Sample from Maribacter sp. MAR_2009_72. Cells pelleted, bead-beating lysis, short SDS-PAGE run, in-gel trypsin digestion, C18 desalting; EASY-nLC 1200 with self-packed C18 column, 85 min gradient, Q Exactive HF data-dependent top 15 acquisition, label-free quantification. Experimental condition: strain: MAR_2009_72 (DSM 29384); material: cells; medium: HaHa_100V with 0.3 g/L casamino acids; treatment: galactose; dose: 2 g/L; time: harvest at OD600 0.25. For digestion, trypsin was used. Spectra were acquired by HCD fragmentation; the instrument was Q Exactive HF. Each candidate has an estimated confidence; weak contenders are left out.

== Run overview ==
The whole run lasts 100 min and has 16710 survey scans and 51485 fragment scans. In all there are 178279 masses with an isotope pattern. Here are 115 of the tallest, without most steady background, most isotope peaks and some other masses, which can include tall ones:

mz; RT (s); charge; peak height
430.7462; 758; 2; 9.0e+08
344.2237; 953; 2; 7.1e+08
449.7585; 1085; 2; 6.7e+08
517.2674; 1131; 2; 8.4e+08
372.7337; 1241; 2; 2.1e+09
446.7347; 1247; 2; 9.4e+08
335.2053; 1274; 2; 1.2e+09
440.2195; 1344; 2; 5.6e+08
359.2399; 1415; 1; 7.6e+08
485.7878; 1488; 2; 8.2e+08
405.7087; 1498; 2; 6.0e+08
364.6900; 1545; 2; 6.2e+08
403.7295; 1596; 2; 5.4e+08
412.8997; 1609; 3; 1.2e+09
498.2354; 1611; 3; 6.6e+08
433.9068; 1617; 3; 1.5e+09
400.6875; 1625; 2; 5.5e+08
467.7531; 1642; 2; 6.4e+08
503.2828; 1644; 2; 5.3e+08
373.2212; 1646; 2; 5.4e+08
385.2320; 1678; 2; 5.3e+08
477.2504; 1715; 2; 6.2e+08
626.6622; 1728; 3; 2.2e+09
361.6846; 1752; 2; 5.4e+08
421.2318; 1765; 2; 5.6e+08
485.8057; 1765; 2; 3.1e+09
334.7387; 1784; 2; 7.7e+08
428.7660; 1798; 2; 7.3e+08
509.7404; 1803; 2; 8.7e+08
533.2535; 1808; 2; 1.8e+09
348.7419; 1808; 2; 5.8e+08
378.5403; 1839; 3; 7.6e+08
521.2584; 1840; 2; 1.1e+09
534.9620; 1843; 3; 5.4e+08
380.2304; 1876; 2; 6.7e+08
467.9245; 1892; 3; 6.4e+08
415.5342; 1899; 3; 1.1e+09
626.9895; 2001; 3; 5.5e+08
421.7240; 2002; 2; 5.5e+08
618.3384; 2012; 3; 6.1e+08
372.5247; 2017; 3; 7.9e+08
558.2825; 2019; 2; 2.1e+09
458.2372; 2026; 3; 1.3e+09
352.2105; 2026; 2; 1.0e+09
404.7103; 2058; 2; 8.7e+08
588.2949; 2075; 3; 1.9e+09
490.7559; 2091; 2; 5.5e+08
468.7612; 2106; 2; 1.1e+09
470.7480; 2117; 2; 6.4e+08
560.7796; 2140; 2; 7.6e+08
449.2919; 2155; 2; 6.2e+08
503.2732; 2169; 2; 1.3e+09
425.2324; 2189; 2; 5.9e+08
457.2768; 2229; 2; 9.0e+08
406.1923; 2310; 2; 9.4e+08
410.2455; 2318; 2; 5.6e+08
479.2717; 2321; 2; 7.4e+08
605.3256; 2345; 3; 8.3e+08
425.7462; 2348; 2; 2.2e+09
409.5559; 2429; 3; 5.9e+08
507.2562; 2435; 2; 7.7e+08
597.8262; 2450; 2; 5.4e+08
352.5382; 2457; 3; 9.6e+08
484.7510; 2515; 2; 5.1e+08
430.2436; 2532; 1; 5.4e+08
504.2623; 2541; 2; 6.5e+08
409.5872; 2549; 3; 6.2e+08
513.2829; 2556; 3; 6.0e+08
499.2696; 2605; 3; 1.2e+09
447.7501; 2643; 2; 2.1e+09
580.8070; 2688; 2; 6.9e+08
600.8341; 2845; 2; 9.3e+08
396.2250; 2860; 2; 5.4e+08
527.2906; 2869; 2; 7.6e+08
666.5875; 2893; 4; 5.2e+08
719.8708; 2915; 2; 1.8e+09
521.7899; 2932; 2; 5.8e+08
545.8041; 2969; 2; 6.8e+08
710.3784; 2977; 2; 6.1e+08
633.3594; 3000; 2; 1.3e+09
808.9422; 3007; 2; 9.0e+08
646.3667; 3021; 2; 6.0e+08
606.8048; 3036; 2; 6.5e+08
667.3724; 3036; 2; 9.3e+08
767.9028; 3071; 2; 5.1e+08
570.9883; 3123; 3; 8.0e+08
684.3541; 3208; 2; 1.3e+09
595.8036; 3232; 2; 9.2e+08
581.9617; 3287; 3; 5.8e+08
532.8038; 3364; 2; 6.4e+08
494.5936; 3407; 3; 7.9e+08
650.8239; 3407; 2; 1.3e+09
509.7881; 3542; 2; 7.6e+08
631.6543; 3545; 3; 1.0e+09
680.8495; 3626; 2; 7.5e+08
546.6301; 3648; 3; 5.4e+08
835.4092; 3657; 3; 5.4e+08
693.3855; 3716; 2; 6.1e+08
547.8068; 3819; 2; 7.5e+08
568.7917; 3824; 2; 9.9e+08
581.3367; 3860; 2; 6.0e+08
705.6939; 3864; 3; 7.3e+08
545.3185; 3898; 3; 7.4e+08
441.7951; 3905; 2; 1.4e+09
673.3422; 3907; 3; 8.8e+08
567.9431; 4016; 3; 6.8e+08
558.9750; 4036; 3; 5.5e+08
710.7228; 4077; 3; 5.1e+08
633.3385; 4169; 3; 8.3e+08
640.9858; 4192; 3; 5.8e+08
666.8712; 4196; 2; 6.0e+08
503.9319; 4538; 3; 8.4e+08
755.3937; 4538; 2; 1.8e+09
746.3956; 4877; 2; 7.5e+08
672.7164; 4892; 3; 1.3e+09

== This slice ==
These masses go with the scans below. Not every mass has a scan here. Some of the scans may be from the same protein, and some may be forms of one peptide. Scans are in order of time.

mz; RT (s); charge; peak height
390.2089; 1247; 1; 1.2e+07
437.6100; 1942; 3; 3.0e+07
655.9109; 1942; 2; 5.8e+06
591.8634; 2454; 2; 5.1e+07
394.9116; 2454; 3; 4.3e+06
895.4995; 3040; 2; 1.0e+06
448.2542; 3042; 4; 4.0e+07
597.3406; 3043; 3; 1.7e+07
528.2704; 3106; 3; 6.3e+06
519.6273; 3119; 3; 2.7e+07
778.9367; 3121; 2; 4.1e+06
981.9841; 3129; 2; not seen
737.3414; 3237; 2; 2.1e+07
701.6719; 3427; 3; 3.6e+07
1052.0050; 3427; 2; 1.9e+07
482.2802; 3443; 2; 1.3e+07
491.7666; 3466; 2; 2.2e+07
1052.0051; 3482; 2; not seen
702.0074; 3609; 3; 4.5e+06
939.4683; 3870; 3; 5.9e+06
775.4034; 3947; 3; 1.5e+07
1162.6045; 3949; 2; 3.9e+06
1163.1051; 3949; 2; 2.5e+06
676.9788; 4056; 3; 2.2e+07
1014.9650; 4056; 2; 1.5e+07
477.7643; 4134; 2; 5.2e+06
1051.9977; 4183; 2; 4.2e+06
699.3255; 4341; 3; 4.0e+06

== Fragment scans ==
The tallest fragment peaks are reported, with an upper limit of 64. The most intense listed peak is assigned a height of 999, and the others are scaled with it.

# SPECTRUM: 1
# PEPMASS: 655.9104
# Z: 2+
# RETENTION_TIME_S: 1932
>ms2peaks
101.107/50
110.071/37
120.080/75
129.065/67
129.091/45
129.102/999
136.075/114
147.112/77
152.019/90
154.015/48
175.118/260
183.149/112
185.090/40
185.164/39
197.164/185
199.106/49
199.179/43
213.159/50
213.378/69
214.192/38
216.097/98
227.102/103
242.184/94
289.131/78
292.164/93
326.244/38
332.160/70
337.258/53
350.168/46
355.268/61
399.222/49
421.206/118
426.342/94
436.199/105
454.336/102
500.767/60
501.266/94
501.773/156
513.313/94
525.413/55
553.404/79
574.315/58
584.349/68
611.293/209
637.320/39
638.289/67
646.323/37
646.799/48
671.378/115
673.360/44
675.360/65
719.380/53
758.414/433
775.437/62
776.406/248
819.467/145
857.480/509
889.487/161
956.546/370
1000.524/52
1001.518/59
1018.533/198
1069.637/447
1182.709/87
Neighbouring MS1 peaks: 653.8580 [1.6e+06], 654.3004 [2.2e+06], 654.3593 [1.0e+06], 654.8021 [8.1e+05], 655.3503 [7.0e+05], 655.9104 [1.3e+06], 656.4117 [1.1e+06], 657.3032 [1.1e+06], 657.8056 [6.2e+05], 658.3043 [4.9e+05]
Annotation: 175.12 [y1 +R]; 513.31 [y4 +PQI]; 584.35 [y5 +A]; 671.38 [y6 +S]; 758.41 [y7 +S]; 857.48 [y8 +V]; 956.55 [y9 +V]; 1069.64 [y10 +I]; 1182.71 [y11 +I]; 242.18 [b2 +KI]; 355.27 [b3 +I]; 454.34 [b4 +V]; 553.40 [b5 +V]; 337.26 [b3-H2O]; 101.11 [a1]; 214.19 [a2]; 426.34 [a4]; 525.41 [a5]; 326.24 [int IIV]
Sequences that fit:
  KIIVVSSAPQIR (0.99)

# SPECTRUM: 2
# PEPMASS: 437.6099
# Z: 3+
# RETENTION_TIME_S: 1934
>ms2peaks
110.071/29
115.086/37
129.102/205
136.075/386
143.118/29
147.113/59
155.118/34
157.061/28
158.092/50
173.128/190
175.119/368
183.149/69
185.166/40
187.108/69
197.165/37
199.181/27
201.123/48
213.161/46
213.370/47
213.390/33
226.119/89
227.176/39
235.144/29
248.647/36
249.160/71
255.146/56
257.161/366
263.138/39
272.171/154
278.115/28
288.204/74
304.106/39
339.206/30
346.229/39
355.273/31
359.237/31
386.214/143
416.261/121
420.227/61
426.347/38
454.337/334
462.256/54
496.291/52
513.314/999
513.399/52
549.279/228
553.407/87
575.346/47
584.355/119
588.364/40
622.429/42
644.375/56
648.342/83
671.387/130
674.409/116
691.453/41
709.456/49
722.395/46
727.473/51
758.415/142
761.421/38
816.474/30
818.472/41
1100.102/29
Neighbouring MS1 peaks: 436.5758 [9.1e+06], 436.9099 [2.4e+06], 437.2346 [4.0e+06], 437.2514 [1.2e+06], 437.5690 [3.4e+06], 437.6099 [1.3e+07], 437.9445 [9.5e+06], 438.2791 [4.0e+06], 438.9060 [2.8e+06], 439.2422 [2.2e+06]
Same neutral mass as scan 1, at another charge and at about the same time. Shared peaks include scan 1's b3, b4, b5, y1, y4, y5, y6 and y7.
Annotation: 175.12 [y1 +R]; 288.20 [y2 +I]; 416.26 [y3 +Q]; 513.31 [y4 +P]; 257.16 [y4²⁺]; 584.36 [y5 +A]; 671.39 [y6 +S]; 758.42 [y7 +S]; 355.27 [b3 +KII]; 454.34 [b4 +V]; 553.41 [b5 +V]; 727.47 [b7 +SS]; 158.09 [y1-NH3]; 496.29 [y4-NH3]; 248.65 [y4-NH3²⁺]; 622.43 [b6-H2O]; 709.46 [b7-H2O]; 426.35 [a4]; 185.17 [int IV-CO]; 187.11 [int VS]; 199.18 [int II-CO]; 213.16 [int IV]; 226.12 [int PQ]; 227.18 [int II]
Sequences that fit:
  KIIVVSSAPQIR (0.99)

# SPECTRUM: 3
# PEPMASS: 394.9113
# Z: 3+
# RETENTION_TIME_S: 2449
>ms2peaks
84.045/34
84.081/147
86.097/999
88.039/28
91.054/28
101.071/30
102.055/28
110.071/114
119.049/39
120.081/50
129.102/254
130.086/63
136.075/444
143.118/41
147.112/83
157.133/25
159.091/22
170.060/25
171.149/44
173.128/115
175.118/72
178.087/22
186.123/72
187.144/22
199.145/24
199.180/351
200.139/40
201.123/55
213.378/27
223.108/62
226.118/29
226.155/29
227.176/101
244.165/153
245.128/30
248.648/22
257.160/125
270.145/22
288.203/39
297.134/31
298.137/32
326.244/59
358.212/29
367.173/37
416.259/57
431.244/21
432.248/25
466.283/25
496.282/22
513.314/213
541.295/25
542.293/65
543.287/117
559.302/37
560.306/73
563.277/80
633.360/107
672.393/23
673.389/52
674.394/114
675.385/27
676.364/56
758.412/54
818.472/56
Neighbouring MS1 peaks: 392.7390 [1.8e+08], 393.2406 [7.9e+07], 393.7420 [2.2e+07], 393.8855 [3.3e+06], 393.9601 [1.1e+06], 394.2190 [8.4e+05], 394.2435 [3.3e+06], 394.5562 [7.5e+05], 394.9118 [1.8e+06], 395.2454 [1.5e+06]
Against scan 1, the neutral mass is about 128.09 Da lighter. Recurring here: that scan's y1, y4 and y7. Shifted by that mass: that scan's b3 to 227.18 (b2 here), b4 to 326.24 (b3 here).
Annotation: 175.12 [y1 +R]; 288.20 [y2 +I]; 416.26 [y3 +Q]; 513.31 [y4 +P]; 257.16 [y4²⁺]; 758.41 [y7 +SSA]; 227.18 [b2 +II]; 326.24 [b3 +V]; 496.28 [y4-NH3]; 248.65 [y4-NH3²⁺]; 199.18 [a2]; 84.05 [Q-NH3 immonium]; 86.10 [L/I immonium]; 101.07 [Q immonium]
Sequences that fit:
  IIVVSSAPQIR (0.99)

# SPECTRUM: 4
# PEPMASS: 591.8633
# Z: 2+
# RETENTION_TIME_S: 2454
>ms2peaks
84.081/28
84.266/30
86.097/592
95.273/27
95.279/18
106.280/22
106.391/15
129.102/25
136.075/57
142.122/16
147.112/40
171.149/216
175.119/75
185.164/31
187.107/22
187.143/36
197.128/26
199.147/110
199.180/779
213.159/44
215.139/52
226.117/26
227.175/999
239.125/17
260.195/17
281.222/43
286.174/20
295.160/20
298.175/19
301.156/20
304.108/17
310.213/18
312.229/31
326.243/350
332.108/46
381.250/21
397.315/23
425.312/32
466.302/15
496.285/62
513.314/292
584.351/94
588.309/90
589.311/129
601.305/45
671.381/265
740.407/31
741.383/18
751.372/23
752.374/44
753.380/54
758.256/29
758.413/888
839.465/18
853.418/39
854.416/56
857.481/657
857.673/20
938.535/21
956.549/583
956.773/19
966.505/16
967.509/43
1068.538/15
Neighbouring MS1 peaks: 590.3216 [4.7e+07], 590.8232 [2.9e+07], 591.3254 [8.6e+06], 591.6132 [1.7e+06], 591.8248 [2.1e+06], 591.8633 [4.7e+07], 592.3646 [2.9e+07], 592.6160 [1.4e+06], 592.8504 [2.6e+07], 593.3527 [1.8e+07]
The same neutral mass as scan 3, in a different charge state and at about the same time. The peaks in common include scan 3's b2, b3, y1, y4 and y7.
Annotation: 175.12 [y1 +R]; 513.31 [y4 +PQI]; 584.35 [y5 +A]; 671.38 [y6 +S]; 758.41 [y7 +S]; 857.48 [y8 +V]; 956.55 [y9 +V]; 227.18 [b2 +II]; 326.24 [b3 +V]; 425.31 [b4 +V]; 496.29 [y4-NH3]; 740.41 [y7-H2O]; 741.38 [y7-NH3]; 839.47 [y8-H2O]; 938.54 [y9-H2O]; 199.18 [a2]; 397.32 [a4]; 185.16 [int IV-CO]; 187.11 [int VS]; 213.16 [int IV]; 226.12 [int PQ]; 286.17 [int VVS]; 312.23 [int IVV]; 86.10 [L/I immonium]
Sequences that fit:
  IIVVSSAPQIR (0.99)

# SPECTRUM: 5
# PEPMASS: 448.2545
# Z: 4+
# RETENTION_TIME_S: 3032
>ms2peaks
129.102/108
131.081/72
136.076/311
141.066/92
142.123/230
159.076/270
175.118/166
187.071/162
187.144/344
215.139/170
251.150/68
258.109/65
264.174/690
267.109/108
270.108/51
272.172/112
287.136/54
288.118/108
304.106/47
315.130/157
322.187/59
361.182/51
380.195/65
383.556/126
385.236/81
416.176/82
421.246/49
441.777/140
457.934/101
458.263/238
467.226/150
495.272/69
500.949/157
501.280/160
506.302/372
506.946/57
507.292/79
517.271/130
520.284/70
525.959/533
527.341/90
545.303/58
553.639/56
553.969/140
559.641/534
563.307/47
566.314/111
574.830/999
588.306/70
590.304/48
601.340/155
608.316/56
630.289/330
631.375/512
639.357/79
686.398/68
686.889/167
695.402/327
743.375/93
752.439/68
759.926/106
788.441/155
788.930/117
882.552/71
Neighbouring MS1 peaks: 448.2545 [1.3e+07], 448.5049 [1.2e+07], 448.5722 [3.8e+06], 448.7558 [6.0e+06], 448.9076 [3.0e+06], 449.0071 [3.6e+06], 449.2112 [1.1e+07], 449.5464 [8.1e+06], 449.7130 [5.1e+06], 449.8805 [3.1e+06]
Annotation: 175.12 [y1 +R]; 272.17 [y2 +P]; 527.34 [y4 +VR]; 264.17 [y4²⁺]; 385.24 [y6²⁺ +LE]; 882.55 [y7 +I]; 441.78 [y7²⁺]; 506.30 [y8²⁺ +E]; 574.83 [y9²⁺ +H]; 383.56 [y9³⁺]; 631.38 [y10²⁺ +L]; 421.25 [y10³⁺]; 695.40 [y11²⁺ +Q]; 788.44 [y13²⁺ +GE]; 525.96 [y13³⁺]; 559.64 [y14³⁺ +T]; 215.14 [b2 +IT]; 506.95 [b13³⁺]; 639.36 [y5-NH3]; 752.44 [y6-NH3]; 566.31 [y9-NH3²⁺]; 686.40 [y11-H2O²⁺]; 686.89 [y11-NH3²⁺]; 187.14 [a2]; 131.08 [int TG-CO]; 141.07 [int TG-H2O]; 159.08 [int TG]; 187.07 [int GE]; 251.15 [int LH]; 258.11 [int EQ]; 267.11 [int HE]; 270.11 [int TGE-H2O]; 288.12 [int TGE]; 315.13 [int GEQ]; 380.20 [int LHE]; 416.18 [int TGEQ]
Sequences that fit:
  ITGEQLHEILEVRPR (0.99)

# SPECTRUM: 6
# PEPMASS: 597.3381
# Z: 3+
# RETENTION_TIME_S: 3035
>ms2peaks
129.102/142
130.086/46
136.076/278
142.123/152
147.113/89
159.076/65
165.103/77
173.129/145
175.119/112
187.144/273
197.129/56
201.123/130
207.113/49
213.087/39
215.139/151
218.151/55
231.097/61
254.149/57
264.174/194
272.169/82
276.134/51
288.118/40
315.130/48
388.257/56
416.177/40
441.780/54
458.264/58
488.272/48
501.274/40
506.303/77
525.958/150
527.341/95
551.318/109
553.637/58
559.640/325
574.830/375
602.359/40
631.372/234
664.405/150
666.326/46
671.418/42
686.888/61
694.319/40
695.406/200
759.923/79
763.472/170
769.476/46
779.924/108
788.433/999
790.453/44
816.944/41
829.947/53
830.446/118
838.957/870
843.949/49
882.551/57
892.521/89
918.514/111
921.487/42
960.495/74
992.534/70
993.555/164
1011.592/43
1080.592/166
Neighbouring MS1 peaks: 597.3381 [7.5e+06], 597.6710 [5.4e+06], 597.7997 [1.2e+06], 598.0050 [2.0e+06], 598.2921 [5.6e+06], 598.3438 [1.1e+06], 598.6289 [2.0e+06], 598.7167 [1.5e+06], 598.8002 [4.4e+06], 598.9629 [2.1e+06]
Same neutral mass as scan 5, at another charge and at about the same time. Recurring here: scan 5's y7²⁺, y8²⁺, y9²⁺, y10²⁺, y11²⁺, y13²⁺, y13³⁺ and y14³⁺.
Annotation: 175.12 [y1 +R]; 272.17 [y2 +P]; 527.34 [y4 +VR]; 264.17 [y4²⁺]; 882.55 [y7 +ILE]; 441.78 [y7²⁺]; 1011.59 [y8 +E]; 506.30 [y8²⁺]; 574.83 [y9²⁺ +H]; 631.37 [y10²⁺ +L]; 695.41 [y11²⁺ +Q]; 788.43 [y13²⁺ +GE]; 525.96 [y13³⁺]; 838.96 [y14²⁺ +T]; 559.64 [y14³⁺]; 215.14 [b2 +IT]; 759.92 [b13²⁺]; 686.89 [y11-NH3²⁺]; 779.92 [y13-NH3²⁺]; 829.95 [y14-H2O²⁺]; 830.45 [y14-NH3²⁺]; 197.13 [b2-H2O]; 254.15 [b3-H2O]; 187.14 [a2]; 159.08 [int TG]; 288.12 [int TGE]; 315.13 [int GEQ]; 416.18 [int TGEQ]
Sequences that fit:
  ITGEQLHEILEVRPR (0.99)

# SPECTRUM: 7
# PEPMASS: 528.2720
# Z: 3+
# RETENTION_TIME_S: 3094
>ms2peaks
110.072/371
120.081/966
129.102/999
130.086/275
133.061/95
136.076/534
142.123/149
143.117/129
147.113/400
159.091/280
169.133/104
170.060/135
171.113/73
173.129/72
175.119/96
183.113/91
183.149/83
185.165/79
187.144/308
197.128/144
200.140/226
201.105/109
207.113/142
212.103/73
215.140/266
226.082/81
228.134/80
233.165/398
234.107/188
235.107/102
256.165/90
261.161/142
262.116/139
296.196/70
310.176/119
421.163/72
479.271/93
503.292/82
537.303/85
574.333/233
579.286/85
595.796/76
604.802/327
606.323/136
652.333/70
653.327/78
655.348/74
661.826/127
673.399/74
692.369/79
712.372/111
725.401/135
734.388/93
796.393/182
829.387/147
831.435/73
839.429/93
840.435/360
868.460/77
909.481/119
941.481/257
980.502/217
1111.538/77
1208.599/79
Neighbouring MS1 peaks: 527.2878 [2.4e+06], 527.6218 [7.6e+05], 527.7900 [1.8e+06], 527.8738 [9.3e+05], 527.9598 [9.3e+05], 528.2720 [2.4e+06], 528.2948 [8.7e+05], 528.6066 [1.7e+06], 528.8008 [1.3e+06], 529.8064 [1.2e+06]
Annotation: 147.11 [y1 +K]; 537.30 [y4 +KFD]; 652.33 [y5 +D]; 980.50 [y8 +TQV]; 1111.54 [y9 +M]; 1208.60 [y10 +P]; 604.80 [y10²⁺]; 661.83 [y11²⁺ +N]; 261.16 [b2 +IF]; 129.10 [y1-H2O]; 130.09 [y1-NH3]; 595.80 [y10-H2O²⁺]; 579.29 [b10-NH3²⁺]; 233.17 [a2]; 120.08 [F immonium]
Sequences that fit:
  IFNPMTQVDKFDK (0.99)

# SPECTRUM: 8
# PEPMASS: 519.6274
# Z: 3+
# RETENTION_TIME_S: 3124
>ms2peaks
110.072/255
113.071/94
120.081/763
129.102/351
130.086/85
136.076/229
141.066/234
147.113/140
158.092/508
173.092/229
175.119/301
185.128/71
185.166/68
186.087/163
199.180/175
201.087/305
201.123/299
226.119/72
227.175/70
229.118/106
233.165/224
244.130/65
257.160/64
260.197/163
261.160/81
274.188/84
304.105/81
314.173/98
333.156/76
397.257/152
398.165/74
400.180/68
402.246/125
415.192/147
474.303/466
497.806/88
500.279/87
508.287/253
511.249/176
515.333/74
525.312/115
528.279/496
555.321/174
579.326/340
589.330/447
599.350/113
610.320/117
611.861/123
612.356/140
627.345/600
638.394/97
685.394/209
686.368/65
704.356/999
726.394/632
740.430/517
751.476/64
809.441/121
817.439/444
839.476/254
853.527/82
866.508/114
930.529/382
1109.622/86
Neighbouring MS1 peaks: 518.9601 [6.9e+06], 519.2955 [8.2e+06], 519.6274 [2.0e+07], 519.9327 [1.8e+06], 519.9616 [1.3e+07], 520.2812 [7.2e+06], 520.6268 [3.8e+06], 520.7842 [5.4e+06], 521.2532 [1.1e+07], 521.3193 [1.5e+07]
Annotation: 175.12 [y1 +R]; 274.19 [y2 +V]; 474.30 [y4 +SI]; 589.33 [y5 +D]; 704.36 [y6 +D]; 817.44 [y7 +I]; 930.53 [y8 +I]; 686.37 [y12²⁺]; 415.19 [b4]; 528.28 [b5 +L]; 627.35 [b6 +V]; 314.17 [b6²⁺]; 740.43 [b7 +I]; 158.09 [y1-NH3]; 257.16 [y2-NH3]; 398.17 [b4-NH3]; 511.25 [b5-NH3]; 610.32 [b6-NH3]; 500.28 [a5]; 599.35 [a6]; 199.18 [int II-CO]; 201.12 [int SI]; 227.18 [int II]; 229.12 [int ID]; 400.18 [int GDNL]
Sequences that fit:
  KGDNLVIIDDSIVR (0.99)

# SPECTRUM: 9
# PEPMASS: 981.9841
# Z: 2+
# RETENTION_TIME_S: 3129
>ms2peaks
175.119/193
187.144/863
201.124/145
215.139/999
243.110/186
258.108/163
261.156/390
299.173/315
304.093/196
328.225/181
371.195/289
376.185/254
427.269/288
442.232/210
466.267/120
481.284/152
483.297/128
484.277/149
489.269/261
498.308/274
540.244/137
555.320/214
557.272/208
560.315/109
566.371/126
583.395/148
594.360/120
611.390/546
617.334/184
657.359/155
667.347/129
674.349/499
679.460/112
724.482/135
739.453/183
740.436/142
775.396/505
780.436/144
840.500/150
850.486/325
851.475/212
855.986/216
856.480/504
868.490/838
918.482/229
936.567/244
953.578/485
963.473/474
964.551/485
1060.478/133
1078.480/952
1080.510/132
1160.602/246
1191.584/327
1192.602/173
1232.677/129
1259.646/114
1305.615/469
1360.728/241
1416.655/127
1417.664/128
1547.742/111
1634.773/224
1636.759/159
Annotation: 261.16 [y2 +NK]; 376.19 [y3 +D]; 489.27 [y4 +L]; 560.32 [y5 +A]; 617.33 [y6 +G]; 674.35 [y7 +G]; 775.40 [y8 +T]; 963.47 [y10 +GM]; 1078.48 [y11 +D]; 1191.58 [y12 +I]; 1305.62 [y13 +N]; 1547.74 [y15 +NQ]; 1634.77 [y16 +S]; 215.14 [b2 +TI]; 328.23 [b3 +I]; 657.36 [b6 +SNQ]; 1060.48 [y11-H2O]; 1416.66 [y14-NH3]; 187.14 [a2]; 201.12 [int IS]; 243.11 [int NQ]; 299.17 [int GGAL]; 1417.66 [y14-NH3 M+1]
Sequences that fit:
  TIISNQNIDGMTGGALDNK isolated at M+1 (0.99)

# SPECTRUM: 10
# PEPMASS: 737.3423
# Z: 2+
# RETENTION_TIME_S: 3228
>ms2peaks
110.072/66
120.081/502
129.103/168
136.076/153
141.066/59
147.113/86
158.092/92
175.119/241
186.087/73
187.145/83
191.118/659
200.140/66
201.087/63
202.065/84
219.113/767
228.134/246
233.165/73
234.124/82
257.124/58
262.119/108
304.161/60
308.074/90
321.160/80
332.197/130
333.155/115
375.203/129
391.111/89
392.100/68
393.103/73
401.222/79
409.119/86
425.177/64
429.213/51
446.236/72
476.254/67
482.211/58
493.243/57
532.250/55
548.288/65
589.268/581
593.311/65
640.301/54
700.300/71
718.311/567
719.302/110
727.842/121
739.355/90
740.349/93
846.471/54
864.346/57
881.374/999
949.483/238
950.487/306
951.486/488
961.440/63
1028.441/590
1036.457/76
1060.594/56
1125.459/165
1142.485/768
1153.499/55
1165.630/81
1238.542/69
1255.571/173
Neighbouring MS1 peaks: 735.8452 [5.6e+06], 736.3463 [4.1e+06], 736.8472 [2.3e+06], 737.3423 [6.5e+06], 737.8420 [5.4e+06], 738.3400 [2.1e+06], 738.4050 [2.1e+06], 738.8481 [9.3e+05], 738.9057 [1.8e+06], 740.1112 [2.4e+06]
Annotation: 175.12 [y1 +R]; 304.16 [y2 +E]; 532.25 [y4 +NN]; 589.27 [y5 +G]; 718.31 [y6 +E]; 881.37 [y7 +Y]; 1028.44 [y8 +F]; 1142.49 [y9 +N]; 1255.57 [y10 +I]; 219.11 [b2 +AF]; 332.20 [b3 +I]; 446.24 [b4 +N]; 593.31 [b5 +F]; 158.09 [y1-NH3]; 700.30 [y6-H2O]; 864.35 [y7-NH3]; 1125.46 [y9-NH3]; 1238.54 [y10-NH3]; 429.21 [b4-NH3]; 1153.50 [b10-NH3]; 191.12 [a2]; 200.14 [int IN-CO]; 228.13 [int IN]; 234.12 [int NF-CO]; 262.12 [int NF]; 375.20 [int FIN]; 120.08 [F immonium]; 136.08 [Y immonium]
Sequences that fit:
  AFINFYEGNNER (0.99)

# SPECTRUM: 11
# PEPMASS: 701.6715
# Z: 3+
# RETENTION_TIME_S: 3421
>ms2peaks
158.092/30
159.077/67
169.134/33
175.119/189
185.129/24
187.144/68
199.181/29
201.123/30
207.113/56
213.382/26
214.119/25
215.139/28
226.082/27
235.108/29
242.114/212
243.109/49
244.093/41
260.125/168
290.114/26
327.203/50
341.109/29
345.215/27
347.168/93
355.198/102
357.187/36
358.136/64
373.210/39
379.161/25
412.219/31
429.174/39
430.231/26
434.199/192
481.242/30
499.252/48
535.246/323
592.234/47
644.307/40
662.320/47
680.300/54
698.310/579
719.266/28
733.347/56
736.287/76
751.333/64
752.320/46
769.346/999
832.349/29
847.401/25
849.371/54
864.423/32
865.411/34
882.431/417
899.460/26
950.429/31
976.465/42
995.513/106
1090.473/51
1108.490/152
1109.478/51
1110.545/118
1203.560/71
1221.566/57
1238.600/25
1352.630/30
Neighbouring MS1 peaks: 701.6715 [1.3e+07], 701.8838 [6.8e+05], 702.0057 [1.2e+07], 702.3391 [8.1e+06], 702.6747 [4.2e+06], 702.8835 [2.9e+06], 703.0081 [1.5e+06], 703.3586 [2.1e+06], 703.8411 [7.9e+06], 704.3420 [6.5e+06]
Annotation: 175.12 [y1 +R]; 347.17 [y3 +GD]; 434.20 [y4 +S]; 535.25 [y5 +T]; 698.31 [y6 +Y]; 769.35 [y7 +A]; 882.43 [y8 +I]; 995.51 [y9 +L]; 1110.55 [y10 +D]; 1238.60 [y11 +Q]; 1352.63 [y12 +N]; 159.08 [b2 +SA]; 260.13 [b3 +T]; 373.21 [b4 +I]; 430.23 [b5 +G]; 865.41 [b9]; 1108.49 [b11 +QD]; 1221.57 [b12 +L]; 158.09 [y1-NH3]; 680.30 [y6-H2O]; 751.33 [y7-H2O]; 752.32 [y7-NH3]; 864.42 [y8-H2O]; 242.11 [b3-H2O]; 355.20 [b4-H2O]; 412.22 [b5-H2O]; 499.25 [b6-H2O]; 662.32 [b7-H2O]; 733.35 [b8-H2O]; 847.40 [b9-H2O]; 1090.47 [b11-H2O]; 1203.56 [b12-H2O]; 345.22 [a4]; 185.13 [int IA]; 187.14 [int TI-CO]; 207.11 [int YA-CO]; 215.14 [int TI]; 235.11 [int YA]; 243.11 [int NQ]; 244.09 [int QD]; 358.14 [int NQD]; 379.16 [int GSYA]; 429.17 [int ANQD]
Sequences that fit:
  SATIGSYANQDLIAYTSGDR (0.99)

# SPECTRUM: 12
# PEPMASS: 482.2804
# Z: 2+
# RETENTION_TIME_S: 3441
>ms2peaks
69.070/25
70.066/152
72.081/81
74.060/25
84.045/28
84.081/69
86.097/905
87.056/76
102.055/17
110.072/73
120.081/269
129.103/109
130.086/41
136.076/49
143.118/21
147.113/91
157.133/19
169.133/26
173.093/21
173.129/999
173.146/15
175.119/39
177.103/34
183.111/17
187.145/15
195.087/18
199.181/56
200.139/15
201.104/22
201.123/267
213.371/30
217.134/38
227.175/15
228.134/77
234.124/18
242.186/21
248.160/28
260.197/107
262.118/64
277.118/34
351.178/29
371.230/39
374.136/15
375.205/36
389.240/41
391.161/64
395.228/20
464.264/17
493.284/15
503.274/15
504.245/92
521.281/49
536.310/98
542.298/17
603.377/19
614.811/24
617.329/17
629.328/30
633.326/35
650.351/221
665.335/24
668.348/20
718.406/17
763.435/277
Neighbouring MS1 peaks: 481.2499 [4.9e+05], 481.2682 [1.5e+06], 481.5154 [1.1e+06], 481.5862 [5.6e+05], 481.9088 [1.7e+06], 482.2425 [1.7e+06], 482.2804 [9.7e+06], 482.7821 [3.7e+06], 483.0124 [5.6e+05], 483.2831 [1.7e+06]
Annotation: 147.11 [y1 +K]; 260.20 [y2 +L]; 389.24 [y3 +E]; 536.31 [y4 +F]; 650.35 [y5 +N]; 763.44 [y6 +I]; 201.12 [b2 +SL]; 129.10 [y1-H2O]; 130.09 [y1-NH3]; 242.19 [y2-H2O]; 371.23 [y3-H2O]; 633.33 [y5-NH3]; 183.11 [b2-H2O]; 173.13 [a2]; 199.18 [int LI-CO]; 200.14 [int IN-CO]; 227.18 [int LI]; 228.13 [int IN]; 234.12 [int NF-CO]; 262.12 [int NF]; 277.12 [int FE]; 375.21 [int INF]; 391.16 [int NFE]; 504.25 [int INFE]; 84.05 [E-H2O immonium]; 84.08 [K-NH3 immonium]; 86.10 [L/I immonium]; 87.06 [N immonium]; 102.06 [E immonium]; 120.08 [F immonium]
Sequences that fit:
  SLINFELK (0.99)

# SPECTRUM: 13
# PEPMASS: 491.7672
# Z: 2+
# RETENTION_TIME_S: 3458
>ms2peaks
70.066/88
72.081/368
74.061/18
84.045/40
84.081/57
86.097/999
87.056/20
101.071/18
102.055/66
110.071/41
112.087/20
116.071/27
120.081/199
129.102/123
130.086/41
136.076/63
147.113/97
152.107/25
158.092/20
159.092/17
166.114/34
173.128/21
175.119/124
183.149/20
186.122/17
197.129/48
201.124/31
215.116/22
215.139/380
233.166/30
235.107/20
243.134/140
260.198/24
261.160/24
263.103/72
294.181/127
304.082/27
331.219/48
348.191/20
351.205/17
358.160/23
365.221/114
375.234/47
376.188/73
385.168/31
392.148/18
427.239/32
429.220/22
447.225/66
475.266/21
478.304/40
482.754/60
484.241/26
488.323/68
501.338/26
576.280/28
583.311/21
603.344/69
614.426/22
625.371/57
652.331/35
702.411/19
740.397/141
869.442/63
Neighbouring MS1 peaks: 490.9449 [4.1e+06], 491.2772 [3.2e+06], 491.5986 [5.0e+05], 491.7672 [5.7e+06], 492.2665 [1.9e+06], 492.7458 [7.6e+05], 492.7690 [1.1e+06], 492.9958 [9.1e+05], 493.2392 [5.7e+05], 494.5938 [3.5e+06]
Annotation: 147.11 [y1 +K]; 294.18 [y2 +F]; 365.22 [y3 +A]; 478.30 [y4 +I]; 625.37 [y5 +F]; 740.40 [y6 +D]; 869.44 [y7 +E]; 243.13 [b2 +LE]; 358.16 [b3 +D]; 129.10 [y1-H2O]; 130.09 [y1-NH3]; 348.19 [y3-NH3]; 215.14 [a2]; 233.17 [int FI-CO]; 235.11 [int DF-CO]; 261.16 [int FI]; 263.10 [int DF]; 376.19 [int DFI]; 392.15 [int EDF]; 447.23 [int DFIA]; 84.05 [E-H2O immonium]; 84.08 [K-NH3 immonium]; 86.10 [L/I immonium]; 102.06 [E immonium]; 120.08 [F immonium]
Sequences that fit:
  LEDFIAFK (0.99)
Further peaks fit a co-eluting peptide: VPTADVSVVDLTVR, charge 3, m/z 490.95; its peaks: 175.12 [y1]; 197.13 [b2]; 375.23 [y3]; 484.24 [b5]; 488.32 [y4]; 583.31 [b6]; 603.34 [y5]; 702.41 [y6]

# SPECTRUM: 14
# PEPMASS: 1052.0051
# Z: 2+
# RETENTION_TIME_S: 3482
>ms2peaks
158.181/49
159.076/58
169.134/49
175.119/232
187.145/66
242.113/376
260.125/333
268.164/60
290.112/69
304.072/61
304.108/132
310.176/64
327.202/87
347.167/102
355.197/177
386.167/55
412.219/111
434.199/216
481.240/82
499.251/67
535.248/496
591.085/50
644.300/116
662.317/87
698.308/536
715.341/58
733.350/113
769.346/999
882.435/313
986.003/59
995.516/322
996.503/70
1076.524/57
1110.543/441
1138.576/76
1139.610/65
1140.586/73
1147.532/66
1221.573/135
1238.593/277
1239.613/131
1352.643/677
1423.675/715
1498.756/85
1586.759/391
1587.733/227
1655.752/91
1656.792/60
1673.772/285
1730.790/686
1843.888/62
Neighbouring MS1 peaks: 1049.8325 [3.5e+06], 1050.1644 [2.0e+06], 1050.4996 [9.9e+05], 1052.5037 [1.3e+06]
The same neutral mass as scan 11, in a different charge state. Recurring here: that scan's y5, y6, y7, y8, y9, y10, y11 and y12.
Annotation: 175.12 [y1 +R]; 347.17 [y3 +GD]; 434.20 [y4 +S]; 535.25 [y5 +T]; 698.31 [y6 +Y]; 769.35 [y7 +A]; 882.44 [y8 +I]; 995.52 [y9 +L]; 1110.54 [y10 +D]; 1238.59 [y11 +Q]; 1352.64 [y12 +N]; 1423.68 [y13 +A]; 1586.76 [y14 +Y]; 1673.77 [y15 +S]; 1730.79 [y16 +G]; 1843.89 [y17 +I]; 159.08 [b2 +SA]; 260.13 [b3 +T]; 1221.57 [b12]; 1655.75 [y15-H2O]; 242.11 [b3-H2O]; 355.20 [b4-H2O]; 412.22 [b5-H2O]; 499.25 [b6-H2O]; 662.32 [b7-H2O]; 733.35 [b8-H2O]
Sequences that fit:
  SATIGSYANQDLIAYTSGDR (0.99)

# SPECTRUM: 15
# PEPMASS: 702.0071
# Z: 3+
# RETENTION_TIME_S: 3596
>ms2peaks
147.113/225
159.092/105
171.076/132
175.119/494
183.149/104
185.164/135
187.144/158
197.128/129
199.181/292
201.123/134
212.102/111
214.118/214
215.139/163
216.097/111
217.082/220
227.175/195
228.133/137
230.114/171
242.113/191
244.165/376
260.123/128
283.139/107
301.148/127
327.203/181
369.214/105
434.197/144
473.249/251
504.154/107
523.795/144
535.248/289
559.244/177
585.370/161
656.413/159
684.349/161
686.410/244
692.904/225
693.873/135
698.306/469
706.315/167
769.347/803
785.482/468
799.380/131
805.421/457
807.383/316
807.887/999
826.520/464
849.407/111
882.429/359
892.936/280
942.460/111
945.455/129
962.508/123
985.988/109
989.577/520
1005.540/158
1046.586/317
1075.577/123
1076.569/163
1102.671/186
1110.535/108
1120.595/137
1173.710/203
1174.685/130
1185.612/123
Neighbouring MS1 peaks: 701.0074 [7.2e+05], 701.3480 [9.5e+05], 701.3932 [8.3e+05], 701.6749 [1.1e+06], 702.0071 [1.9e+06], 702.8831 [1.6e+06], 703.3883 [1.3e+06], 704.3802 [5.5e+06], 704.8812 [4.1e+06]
Annotation: 175.12 [y1 +R]; 434.20 [y4 +SGD]; 535.25 [y5 +T]; 698.31 [y6 +Y]; 769.35 [y7 +A]; 882.43 [y8 +I]; 1110.54 [y10 +DL]; 260.12 [b3 +SAT]; 242.11 [b3-H2O]
Sequences that fit:
  SATIGSYANQDLIAYTSGDR isolated at M+1 (0.90)

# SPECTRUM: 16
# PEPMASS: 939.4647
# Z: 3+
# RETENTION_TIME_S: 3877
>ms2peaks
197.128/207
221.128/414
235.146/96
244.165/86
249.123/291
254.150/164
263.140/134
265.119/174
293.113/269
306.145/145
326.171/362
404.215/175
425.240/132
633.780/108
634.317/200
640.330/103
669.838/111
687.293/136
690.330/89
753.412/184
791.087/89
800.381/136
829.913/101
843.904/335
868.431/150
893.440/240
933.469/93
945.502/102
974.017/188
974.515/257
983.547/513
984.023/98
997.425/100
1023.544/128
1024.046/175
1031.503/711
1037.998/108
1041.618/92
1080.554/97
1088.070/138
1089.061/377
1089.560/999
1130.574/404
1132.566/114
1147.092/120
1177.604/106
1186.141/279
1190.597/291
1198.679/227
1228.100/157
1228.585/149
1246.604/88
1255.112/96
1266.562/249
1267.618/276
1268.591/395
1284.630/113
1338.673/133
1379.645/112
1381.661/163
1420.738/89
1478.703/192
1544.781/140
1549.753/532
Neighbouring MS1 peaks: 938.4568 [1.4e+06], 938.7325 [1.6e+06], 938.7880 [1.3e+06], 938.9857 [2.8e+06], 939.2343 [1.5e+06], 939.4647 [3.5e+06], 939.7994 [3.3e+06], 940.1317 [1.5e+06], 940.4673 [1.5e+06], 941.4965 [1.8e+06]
Annotation: 640.33 [y6]; 753.41 [y7 +I]; 868.43 [y8 +D]; 1031.50 [y9 +Y]; 1130.57 [y10 +V]; 1267.62 [y11 +H]; 634.32 [y11²⁺]; 1338.67 [y12 +A]; 669.84 [y12²⁺]; 1228.10 [y22²⁺]; 1284.63 [y23²⁺ +I]; 249.12 [b2 +TF]; 1266.56 [b11]; 633.78 [b11²⁺]; 1379.65 [b12 +L]; 690.33 [b12²⁺]; 1478.70 [b13 +V]; 1549.75 [b14 +A]; 843.90 [b15²⁺ +H]; 893.44 [b16²⁺ +V]; 1132.57 [b20²⁺]; 1420.74 [y13-NH3]; 221.13 [a2]; 933.47 [p-H2O³⁺]; 235.15 [int VY-CO]; 263.14 [int VY]
Sequences that fit:
  TFITQDSSRDDLVAHVYDISYGSVK (0.99)

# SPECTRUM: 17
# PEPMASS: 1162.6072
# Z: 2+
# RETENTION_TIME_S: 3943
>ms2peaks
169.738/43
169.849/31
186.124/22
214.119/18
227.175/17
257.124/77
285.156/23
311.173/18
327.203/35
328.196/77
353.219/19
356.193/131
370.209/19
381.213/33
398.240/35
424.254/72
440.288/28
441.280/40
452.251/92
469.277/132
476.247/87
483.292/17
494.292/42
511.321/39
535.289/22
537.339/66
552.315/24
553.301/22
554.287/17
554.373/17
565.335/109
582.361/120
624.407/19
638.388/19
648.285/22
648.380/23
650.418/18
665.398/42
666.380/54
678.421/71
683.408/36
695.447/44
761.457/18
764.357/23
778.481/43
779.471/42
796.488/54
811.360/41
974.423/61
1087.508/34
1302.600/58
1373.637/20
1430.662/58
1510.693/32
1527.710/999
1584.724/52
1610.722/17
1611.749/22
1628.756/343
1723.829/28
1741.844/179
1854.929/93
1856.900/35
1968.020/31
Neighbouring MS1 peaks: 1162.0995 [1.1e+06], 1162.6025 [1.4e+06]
Annotation: 476.25 [y4]; 811.36 [y7 +YGD]; 974.42 [y8 +Y]; 1087.51 [y9 +I]; 1302.60 [y11 +SQ]; 1373.64 [y12 +A]; 1430.66 [y13 +G]; 1527.71 [y14 +P]; 764.36 [y14²⁺]; 1628.76 [y15 +T]; 1741.84 [y16 +L]; 1854.93 [y17 +L]; 1968.02 [y18 +L]; 257.12 [b3 +AAN]; 356.19 [b4 +V]; 469.28 [b5 +L]; 582.36 [b6 +L]; 695.45 [b7 +L]; 796.49 [b8 +T]; 1510.69 [y14-NH3]; 1723.83 [y16-H2O]; 452.25 [b5-NH3]; 565.34 [b6-NH3]; 678.42 [b7-NH3]; 778.48 [b8-H2O]; 779.47 [b8-NH3]; 328.20 [a4]; 441.28 [a5]; 186.12 [int NV-CO]; 214.12 [int NV]; 227.18 [int LL]; 285.16 [int ANV]; 327.20 [int NVL]; 398.24 [int ANVL]; 440.29 [int NVLL]
Sequences that fit:
  AANVLLLTPGASQIYYGDETAR isolated at M+1 (0.99)

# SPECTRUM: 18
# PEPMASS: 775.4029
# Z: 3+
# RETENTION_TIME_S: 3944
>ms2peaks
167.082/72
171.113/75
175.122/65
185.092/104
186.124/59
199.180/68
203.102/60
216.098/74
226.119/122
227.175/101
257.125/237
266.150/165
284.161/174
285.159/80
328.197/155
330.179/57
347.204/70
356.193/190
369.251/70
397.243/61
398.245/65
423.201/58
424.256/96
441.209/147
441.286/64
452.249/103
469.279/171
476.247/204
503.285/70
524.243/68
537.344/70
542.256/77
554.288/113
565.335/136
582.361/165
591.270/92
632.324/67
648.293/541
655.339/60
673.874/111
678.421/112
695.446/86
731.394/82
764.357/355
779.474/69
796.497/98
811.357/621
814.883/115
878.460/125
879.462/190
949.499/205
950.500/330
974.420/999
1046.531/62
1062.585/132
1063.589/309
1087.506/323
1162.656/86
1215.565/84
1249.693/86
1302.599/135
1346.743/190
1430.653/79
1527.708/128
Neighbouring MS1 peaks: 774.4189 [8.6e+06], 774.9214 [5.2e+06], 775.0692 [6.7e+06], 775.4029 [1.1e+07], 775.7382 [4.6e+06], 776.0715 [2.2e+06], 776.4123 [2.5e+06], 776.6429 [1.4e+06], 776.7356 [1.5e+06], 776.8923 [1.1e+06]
Annotation: 347.20 [y3 +TAR]; 476.25 [y4 +E]; 591.27 [y5 +D]; 648.29 [y6 +G]; 811.36 [y7 +Y]; 974.42 [y8 +Y]; 1087.51 [y9 +I]; 1215.57 [y10 +Q]; 1302.60 [y11 +S]; 1430.65 [y13 +GA]; 1527.71 [y14 +P]; 764.36 [y14²⁺]; 814.88 [y15²⁺ +T]; 257.13 [b3 +AAN]; 356.19 [b4 +V]; 469.28 [b5 +L]; 582.36 [b6 +L]; 695.45 [b7 +L]; 796.50 [b8 +T]; 330.18 [y3-NH3]; 452.25 [b5-NH3]; 565.34 [b6-NH3]; 678.42 [b7-NH3]; 779.47 [b8-NH3]; 328.20 [a4]; 199.18 [int LL-CO]; 216.10 [int SQ]; 226.12 [int PGA]; 227.18 [int LL]; 441.21 [int PGASQ]
Sequences that fit:
  AANVLLLTPGASQIYYGDETAR isolated at M+1 (0.99)

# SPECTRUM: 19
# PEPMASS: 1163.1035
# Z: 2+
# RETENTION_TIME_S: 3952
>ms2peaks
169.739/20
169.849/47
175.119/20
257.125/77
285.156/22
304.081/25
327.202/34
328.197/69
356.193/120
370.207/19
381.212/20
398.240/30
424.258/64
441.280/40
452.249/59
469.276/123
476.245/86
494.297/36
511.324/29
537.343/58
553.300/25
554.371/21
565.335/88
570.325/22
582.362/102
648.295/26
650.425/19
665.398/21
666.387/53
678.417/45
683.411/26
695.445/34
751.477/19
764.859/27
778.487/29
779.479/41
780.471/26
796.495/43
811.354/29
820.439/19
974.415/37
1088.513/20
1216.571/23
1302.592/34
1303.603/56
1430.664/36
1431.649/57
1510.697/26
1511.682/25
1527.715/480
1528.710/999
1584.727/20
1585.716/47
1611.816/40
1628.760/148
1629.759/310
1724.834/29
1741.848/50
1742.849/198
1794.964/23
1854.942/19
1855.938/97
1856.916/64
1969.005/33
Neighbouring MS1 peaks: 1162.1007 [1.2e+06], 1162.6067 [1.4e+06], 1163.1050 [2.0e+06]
Annotation: 175.12 [y1 +R]; 476.25 [y4 +ETA]; 648.30 [y6 +GD]; 811.35 [y7 +Y]; 974.42 [y8 +Y]; 1302.59 [y11 +SQI]; 1430.66 [y13 +GA]; 1527.72 [y14 +P]; 1628.76 [y15 +T]; 1741.85 [y16 +L]; 1854.94 [y17 +L]; 257.13 [b3 +AAN]; 356.19 [b4 +V]; 469.28 [b5 +L]; 582.36 [b6 +L]; 695.45 [b7 +L]; 796.50 [b8 +T]; 1510.70 [y14-NH3]; 1724.83 [y16-NH3]; 452.25 [b5-NH3]; 565.34 [b6-NH3]; 678.42 [b7-NH3]; 778.49 [b8-H2O]; 779.48 [b8-NH3]; 328.20 [a4]; 441.28 [a5]; 554.37 [a6]; 285.16 [int ANV]; 327.20 [int NVL]; 398.24 [int ANVL]; 1303.60 [y11 M+1]; 1528.71 [y14 M+1]; 1629.76 [y15 M+1]; 1742.85 [y16 M+1]; 1855.94 [y17 M+1]
Sequences that fit:
  AANVLLLTPGASQIYYGDETAR isolated at M+2 (0.90)
  AANVLLLTPGASQ[Deamidated]IYYGDETAR isolated at M+1 (0.05)
Either deamidation, or the instrument picked a heavier isotope.

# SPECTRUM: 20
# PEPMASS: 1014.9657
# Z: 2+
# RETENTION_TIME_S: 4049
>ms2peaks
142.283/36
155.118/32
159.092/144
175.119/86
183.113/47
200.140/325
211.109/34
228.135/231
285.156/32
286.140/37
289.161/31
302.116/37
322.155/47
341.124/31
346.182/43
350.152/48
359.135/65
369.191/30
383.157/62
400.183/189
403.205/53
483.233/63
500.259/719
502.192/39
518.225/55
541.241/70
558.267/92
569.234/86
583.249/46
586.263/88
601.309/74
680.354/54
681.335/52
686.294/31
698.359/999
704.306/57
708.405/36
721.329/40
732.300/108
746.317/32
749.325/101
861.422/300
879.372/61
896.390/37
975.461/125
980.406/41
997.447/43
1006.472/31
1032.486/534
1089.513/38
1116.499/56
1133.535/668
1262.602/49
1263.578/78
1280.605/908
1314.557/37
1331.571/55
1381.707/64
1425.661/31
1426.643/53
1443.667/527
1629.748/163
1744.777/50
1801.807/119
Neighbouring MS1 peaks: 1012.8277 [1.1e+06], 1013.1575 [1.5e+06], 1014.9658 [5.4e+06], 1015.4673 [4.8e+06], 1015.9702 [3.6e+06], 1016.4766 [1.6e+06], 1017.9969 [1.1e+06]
Annotation: 175.12 [y1 +R]; 289.16 [y2 +N]; 346.18 [y3 +G]; 403.21 [y4 +G]; 500.26 [y5 +P]; 601.31 [y6 +T]; 698.36 [y7 +P]; 861.42 [y8 +Y]; 975.46 [y9 +N]; 1032.49 [y10 +G]; 1133.54 [y11 +T]; 1280.61 [y12 +F]; 1443.67 [y13 +Y]; 1629.75 [y14 +W]; 1744.78 [y15 +D]; 1801.81 [y16 +G]; 228.14 [b2 +NL]; 285.16 [b3 +G]; 400.18 [b4 +D]; 586.26 [b5 +W]; 749.33 [b6 +Y]; 896.39 [b7 +F]; 997.45 [b8 +T]; 1331.57 [b11 +GNY]; 483.23 [y5-NH3]; 680.35 [y7-H2O]; 681.34 [y7-NH3]; 1116.50 [y11-NH3]; 558.27 [y11-H2O²⁺]; 1262.60 [y12-H2O]; 1263.58 [y12-NH3]; 1425.66 [y13-H2O]; 1426.64 [y13-NH3]; 211.11 [b2-NH3]; 383.16 [b4-NH3]; 569.23 [b5-NH3]; 732.30 [b6-NH3]; 879.37 [b7-NH3]; 200.14 [a2]; 721.33 [a6]; 286.14 [int LGD]; 302.12 [int DW]; 322.16 [int WY-CO]; 350.15 [int WY]; 359.14 [int GDW]; 159.09 [W immonium]
Sequences that fit:
  NLGDWYFTGNYPTPGGNR (0.99)

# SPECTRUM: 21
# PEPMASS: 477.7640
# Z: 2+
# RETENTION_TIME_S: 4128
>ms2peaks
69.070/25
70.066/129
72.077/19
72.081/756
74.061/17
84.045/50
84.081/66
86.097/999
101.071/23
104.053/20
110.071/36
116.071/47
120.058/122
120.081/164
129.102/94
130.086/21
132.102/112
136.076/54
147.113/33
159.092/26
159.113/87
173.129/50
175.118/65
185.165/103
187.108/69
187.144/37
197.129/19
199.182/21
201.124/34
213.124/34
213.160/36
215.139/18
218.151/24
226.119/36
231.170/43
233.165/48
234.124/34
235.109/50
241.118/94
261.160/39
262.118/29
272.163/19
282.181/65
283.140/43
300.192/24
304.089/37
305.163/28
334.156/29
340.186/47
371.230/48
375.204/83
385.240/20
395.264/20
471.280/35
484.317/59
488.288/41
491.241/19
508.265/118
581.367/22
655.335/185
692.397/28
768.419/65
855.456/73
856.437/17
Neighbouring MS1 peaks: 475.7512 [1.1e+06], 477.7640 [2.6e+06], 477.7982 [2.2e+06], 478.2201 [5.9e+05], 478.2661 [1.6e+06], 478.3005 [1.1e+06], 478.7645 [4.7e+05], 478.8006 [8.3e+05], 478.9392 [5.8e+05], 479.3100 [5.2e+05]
Annotation: 175.12 [y1 +R]; 508.27 [y3 +WF]; 655.34 [y4 +F]; 768.42 [y5 +I]; 855.46 [y6 +S]; 187.11 [b2 +VS]; 300.19 [b3 +I]; 305.16 [y2-NH3]; 491.24 [y3-NH3]; 282.18 [b3-H2O]; 159.11 [a2]; 173.13 [int SI-CO]; 201.12 [int SI]; 233.17 [int IF-CO]; 261.16 [int IF]; 334.16 [int FW]; 72.08 [V immonium]; 86.10 [L/I immonium]; 120.08 [F immonium]; 159.09 [W immonium]
Sequences that fit:
  VSIFWFR (0.50)
  VSLFWFR (0.50)
These differ only by I and L, which have the same mass.

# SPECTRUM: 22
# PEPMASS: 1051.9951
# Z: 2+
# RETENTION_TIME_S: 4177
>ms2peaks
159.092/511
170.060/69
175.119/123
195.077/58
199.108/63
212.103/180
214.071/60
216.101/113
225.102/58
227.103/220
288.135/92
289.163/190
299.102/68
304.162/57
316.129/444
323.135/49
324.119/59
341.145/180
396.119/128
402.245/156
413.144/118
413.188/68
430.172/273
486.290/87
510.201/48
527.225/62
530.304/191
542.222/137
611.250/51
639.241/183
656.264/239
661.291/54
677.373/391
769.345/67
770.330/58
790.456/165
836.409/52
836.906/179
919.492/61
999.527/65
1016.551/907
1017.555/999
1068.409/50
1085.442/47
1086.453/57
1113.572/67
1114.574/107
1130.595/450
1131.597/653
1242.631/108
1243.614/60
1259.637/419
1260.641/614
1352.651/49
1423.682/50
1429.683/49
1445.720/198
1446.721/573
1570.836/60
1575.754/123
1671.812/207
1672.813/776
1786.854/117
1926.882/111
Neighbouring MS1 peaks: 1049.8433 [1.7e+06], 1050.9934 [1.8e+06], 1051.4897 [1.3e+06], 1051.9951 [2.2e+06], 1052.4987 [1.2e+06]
Same neutral mass as scan 11, at another charge, but 13 min later. Recurring here: that scan's y1, y7 and y12.
Annotation: 175.12 [y1 +R]; 769.35 [y7]; 1352.65 [y12]; 1423.68 [y13 +A]; 1926.88 [y18-H2O]
Sequences that fit:
  SATIGSYANQDLIAYTSGDR (0.60)

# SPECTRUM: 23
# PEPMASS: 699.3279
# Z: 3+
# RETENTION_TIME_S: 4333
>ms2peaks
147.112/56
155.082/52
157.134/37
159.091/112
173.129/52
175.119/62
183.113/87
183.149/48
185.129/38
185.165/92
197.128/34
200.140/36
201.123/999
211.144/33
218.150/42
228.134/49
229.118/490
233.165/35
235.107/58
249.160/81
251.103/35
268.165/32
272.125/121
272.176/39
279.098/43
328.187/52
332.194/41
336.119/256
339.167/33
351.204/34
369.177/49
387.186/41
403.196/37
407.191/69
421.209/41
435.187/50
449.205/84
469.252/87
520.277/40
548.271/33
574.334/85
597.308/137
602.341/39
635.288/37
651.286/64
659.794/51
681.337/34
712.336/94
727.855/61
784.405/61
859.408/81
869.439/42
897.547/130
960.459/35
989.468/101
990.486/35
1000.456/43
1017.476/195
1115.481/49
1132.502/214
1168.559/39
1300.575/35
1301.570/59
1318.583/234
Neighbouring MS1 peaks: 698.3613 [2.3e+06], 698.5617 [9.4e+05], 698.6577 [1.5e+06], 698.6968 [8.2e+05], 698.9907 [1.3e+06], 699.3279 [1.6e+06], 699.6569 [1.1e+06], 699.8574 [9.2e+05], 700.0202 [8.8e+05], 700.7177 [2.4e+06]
Annotation: 147.11 [y1 +K]; 218.15 [y2 +A]; 332.19 [y3 +N]; 469.25 [y4 +H]; 597.31 [y6 +GA]; 712.34 [y7 +D]; 859.41 [y8 +F]; 960.46 [y9 +T]; 1017.48 [y10 +G]; 1132.50 [y11 +D]; 1318.58 [y12 +W]; 659.79 [y12²⁺]; 229.12 [b2 +DL]; 328.19 [b3 +V]; 200.14 [y2-H2O]; 1000.46 [y10-NH3]; 1115.48 [y11-NH3]; 1300.58 [y12-H2O]; 651.29 [y12-NH3²⁺]; 201.12 [a2]; 251.10 [int DY-CO]; 272.13 [int VGD]; 279.10 [int DY]; 336.12 [int GDY]; 435.19 [int VGDY]; 449.21 [int GDYI]; 159.09 [W immonium]; 1301.57 [y12-H2O M+1]
Sequences that fit:
  DLVGDYIWDGTFDGAHNAK isolated at M+2 (0.99)

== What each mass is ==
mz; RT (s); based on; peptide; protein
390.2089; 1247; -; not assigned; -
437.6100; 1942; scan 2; KIIVVSSAPQIR; Amidophosphoribosyltransferase (A0A1H4KL89)
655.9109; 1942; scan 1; KIIVVSSAPQIR; Amidophosphoribosyltransferase (A0A1H4KL89)
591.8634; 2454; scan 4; IIVVSSAPQIR; Amidophosphoribosyltransferase (A0A1H4KL89)
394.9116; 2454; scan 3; IIVVSSAPQIR; Amidophosphoribosyltransferase (A0A1H4KL89)
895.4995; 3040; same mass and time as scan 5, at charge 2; ITGEQLHEILEVRPR; Amidophosphoribosyltransferase (A0A1H4KL89)
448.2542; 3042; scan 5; ITGEQLHEILEVRPR; Amidophosphoribosyltransferase (A0A1H4KL89)
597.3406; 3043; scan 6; ITGEQLHEILEVRPR; Amidophosphoribosyltransferase (A0A1H4KL89)
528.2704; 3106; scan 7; IFNPMTQVDKFDK; Deoxyribodipyrimidine photo-lyase (A0A1H4RJD6)
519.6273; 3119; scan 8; KGDNLVIIDDSIVR; Amidophosphoribosyltransferase (A0A1H4KL89)
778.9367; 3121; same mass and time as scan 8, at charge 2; KGDNLVIIDDSIVR; Amidophosphoribosyltransferase (A0A1H4KL89)
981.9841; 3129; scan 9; TIISNQNIDGMTGGALDNK isolated at M+1; -
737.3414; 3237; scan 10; AFINFYEGNNER; Amidophosphoribosyltransferase (A0A1H4KL89)
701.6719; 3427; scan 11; SATIGSYANQDLIAYTSGDR; -
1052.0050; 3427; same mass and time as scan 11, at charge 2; SATIGSYANQDLIAYTSGDR; -
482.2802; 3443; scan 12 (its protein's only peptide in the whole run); SLINFELK; Alpha-amylase (A0A1H4TB77) (rests on one peptide)
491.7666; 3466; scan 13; LEDFIAFK; Amidophosphoribosyltransferase (A0A1H4KL89)
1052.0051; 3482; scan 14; SATIGSYANQDLIAYTSGDR; -
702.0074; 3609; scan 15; SATIGSYANQDLIAYTSGDR isolated at M+1; -
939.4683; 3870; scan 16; TFITQDSSRDDLVAHVYDISYGSVK; Amidophosphoribosyltransferase (A0A1H4KL89)
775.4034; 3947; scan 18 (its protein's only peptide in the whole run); AANVLLLTPGASQIYYGDETAR isolated at M+1; Alpha-amylase (A0A1H4TB77) (rests on one peptide)
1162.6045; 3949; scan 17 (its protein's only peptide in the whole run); AANVLLLTPGASQIYYGDETAR isolated at M+1; Alpha-amylase (A0A1H4TB77) (rests on one peptide)
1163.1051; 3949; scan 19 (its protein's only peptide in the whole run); AANVLLLTPGASQIYYGDETAR isolated at M+2; Alpha-amylase (A0A1H4TB77) (rests on one peptide)
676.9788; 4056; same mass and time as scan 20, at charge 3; NLGDWYFTGNYPTPGGNR; Amidophosphoribosyltransferase (A0A1H4KL89)
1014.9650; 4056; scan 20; NLGDWYFTGNYPTPGGNR; Amidophosphoribosyltransferase (A0A1H4KL89)
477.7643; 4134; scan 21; VSIFWFR (I or L uncertain); Deoxyribodipyrimidine photo-lyase (A0A1H4RJD6)
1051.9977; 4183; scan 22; SATIGSYANQDLIAYTSGDR (uncertain); -
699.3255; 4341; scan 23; DLVGDYIWDGTFDGAHNAK isolated at M+2; -

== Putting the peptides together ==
- Scans 1, 2, 3, 4, 5, 6, 8, 10, 13, 16 and 20: 8 peptides of Amidophosphoribosyltransferase (SAMN05192540_0989, A0A1H4KL89, Maribacter dokdonensis). These scans cover residues 400-414, 427-465, 484-495, 507-514, 597-614 and 619-630 of its 632 residues.
- Scans 7 and 21: 2 peptides of Deoxyribodipyrimidine photo-lyase (SAMN05192540_2884, A0A1H4RJD6, Maribacter dokdonensis). These scans cover residues 5-11 and 384-396 of its 436 residues.
- Scans 12, 17, 18 and 19: 2 peptides of Alpha-amylase (SAMN05192540_3410, A0A1H4TB77, Maribacter dokdonensis). These scans cover residues 353-360 and 410-431 of its 563 residues.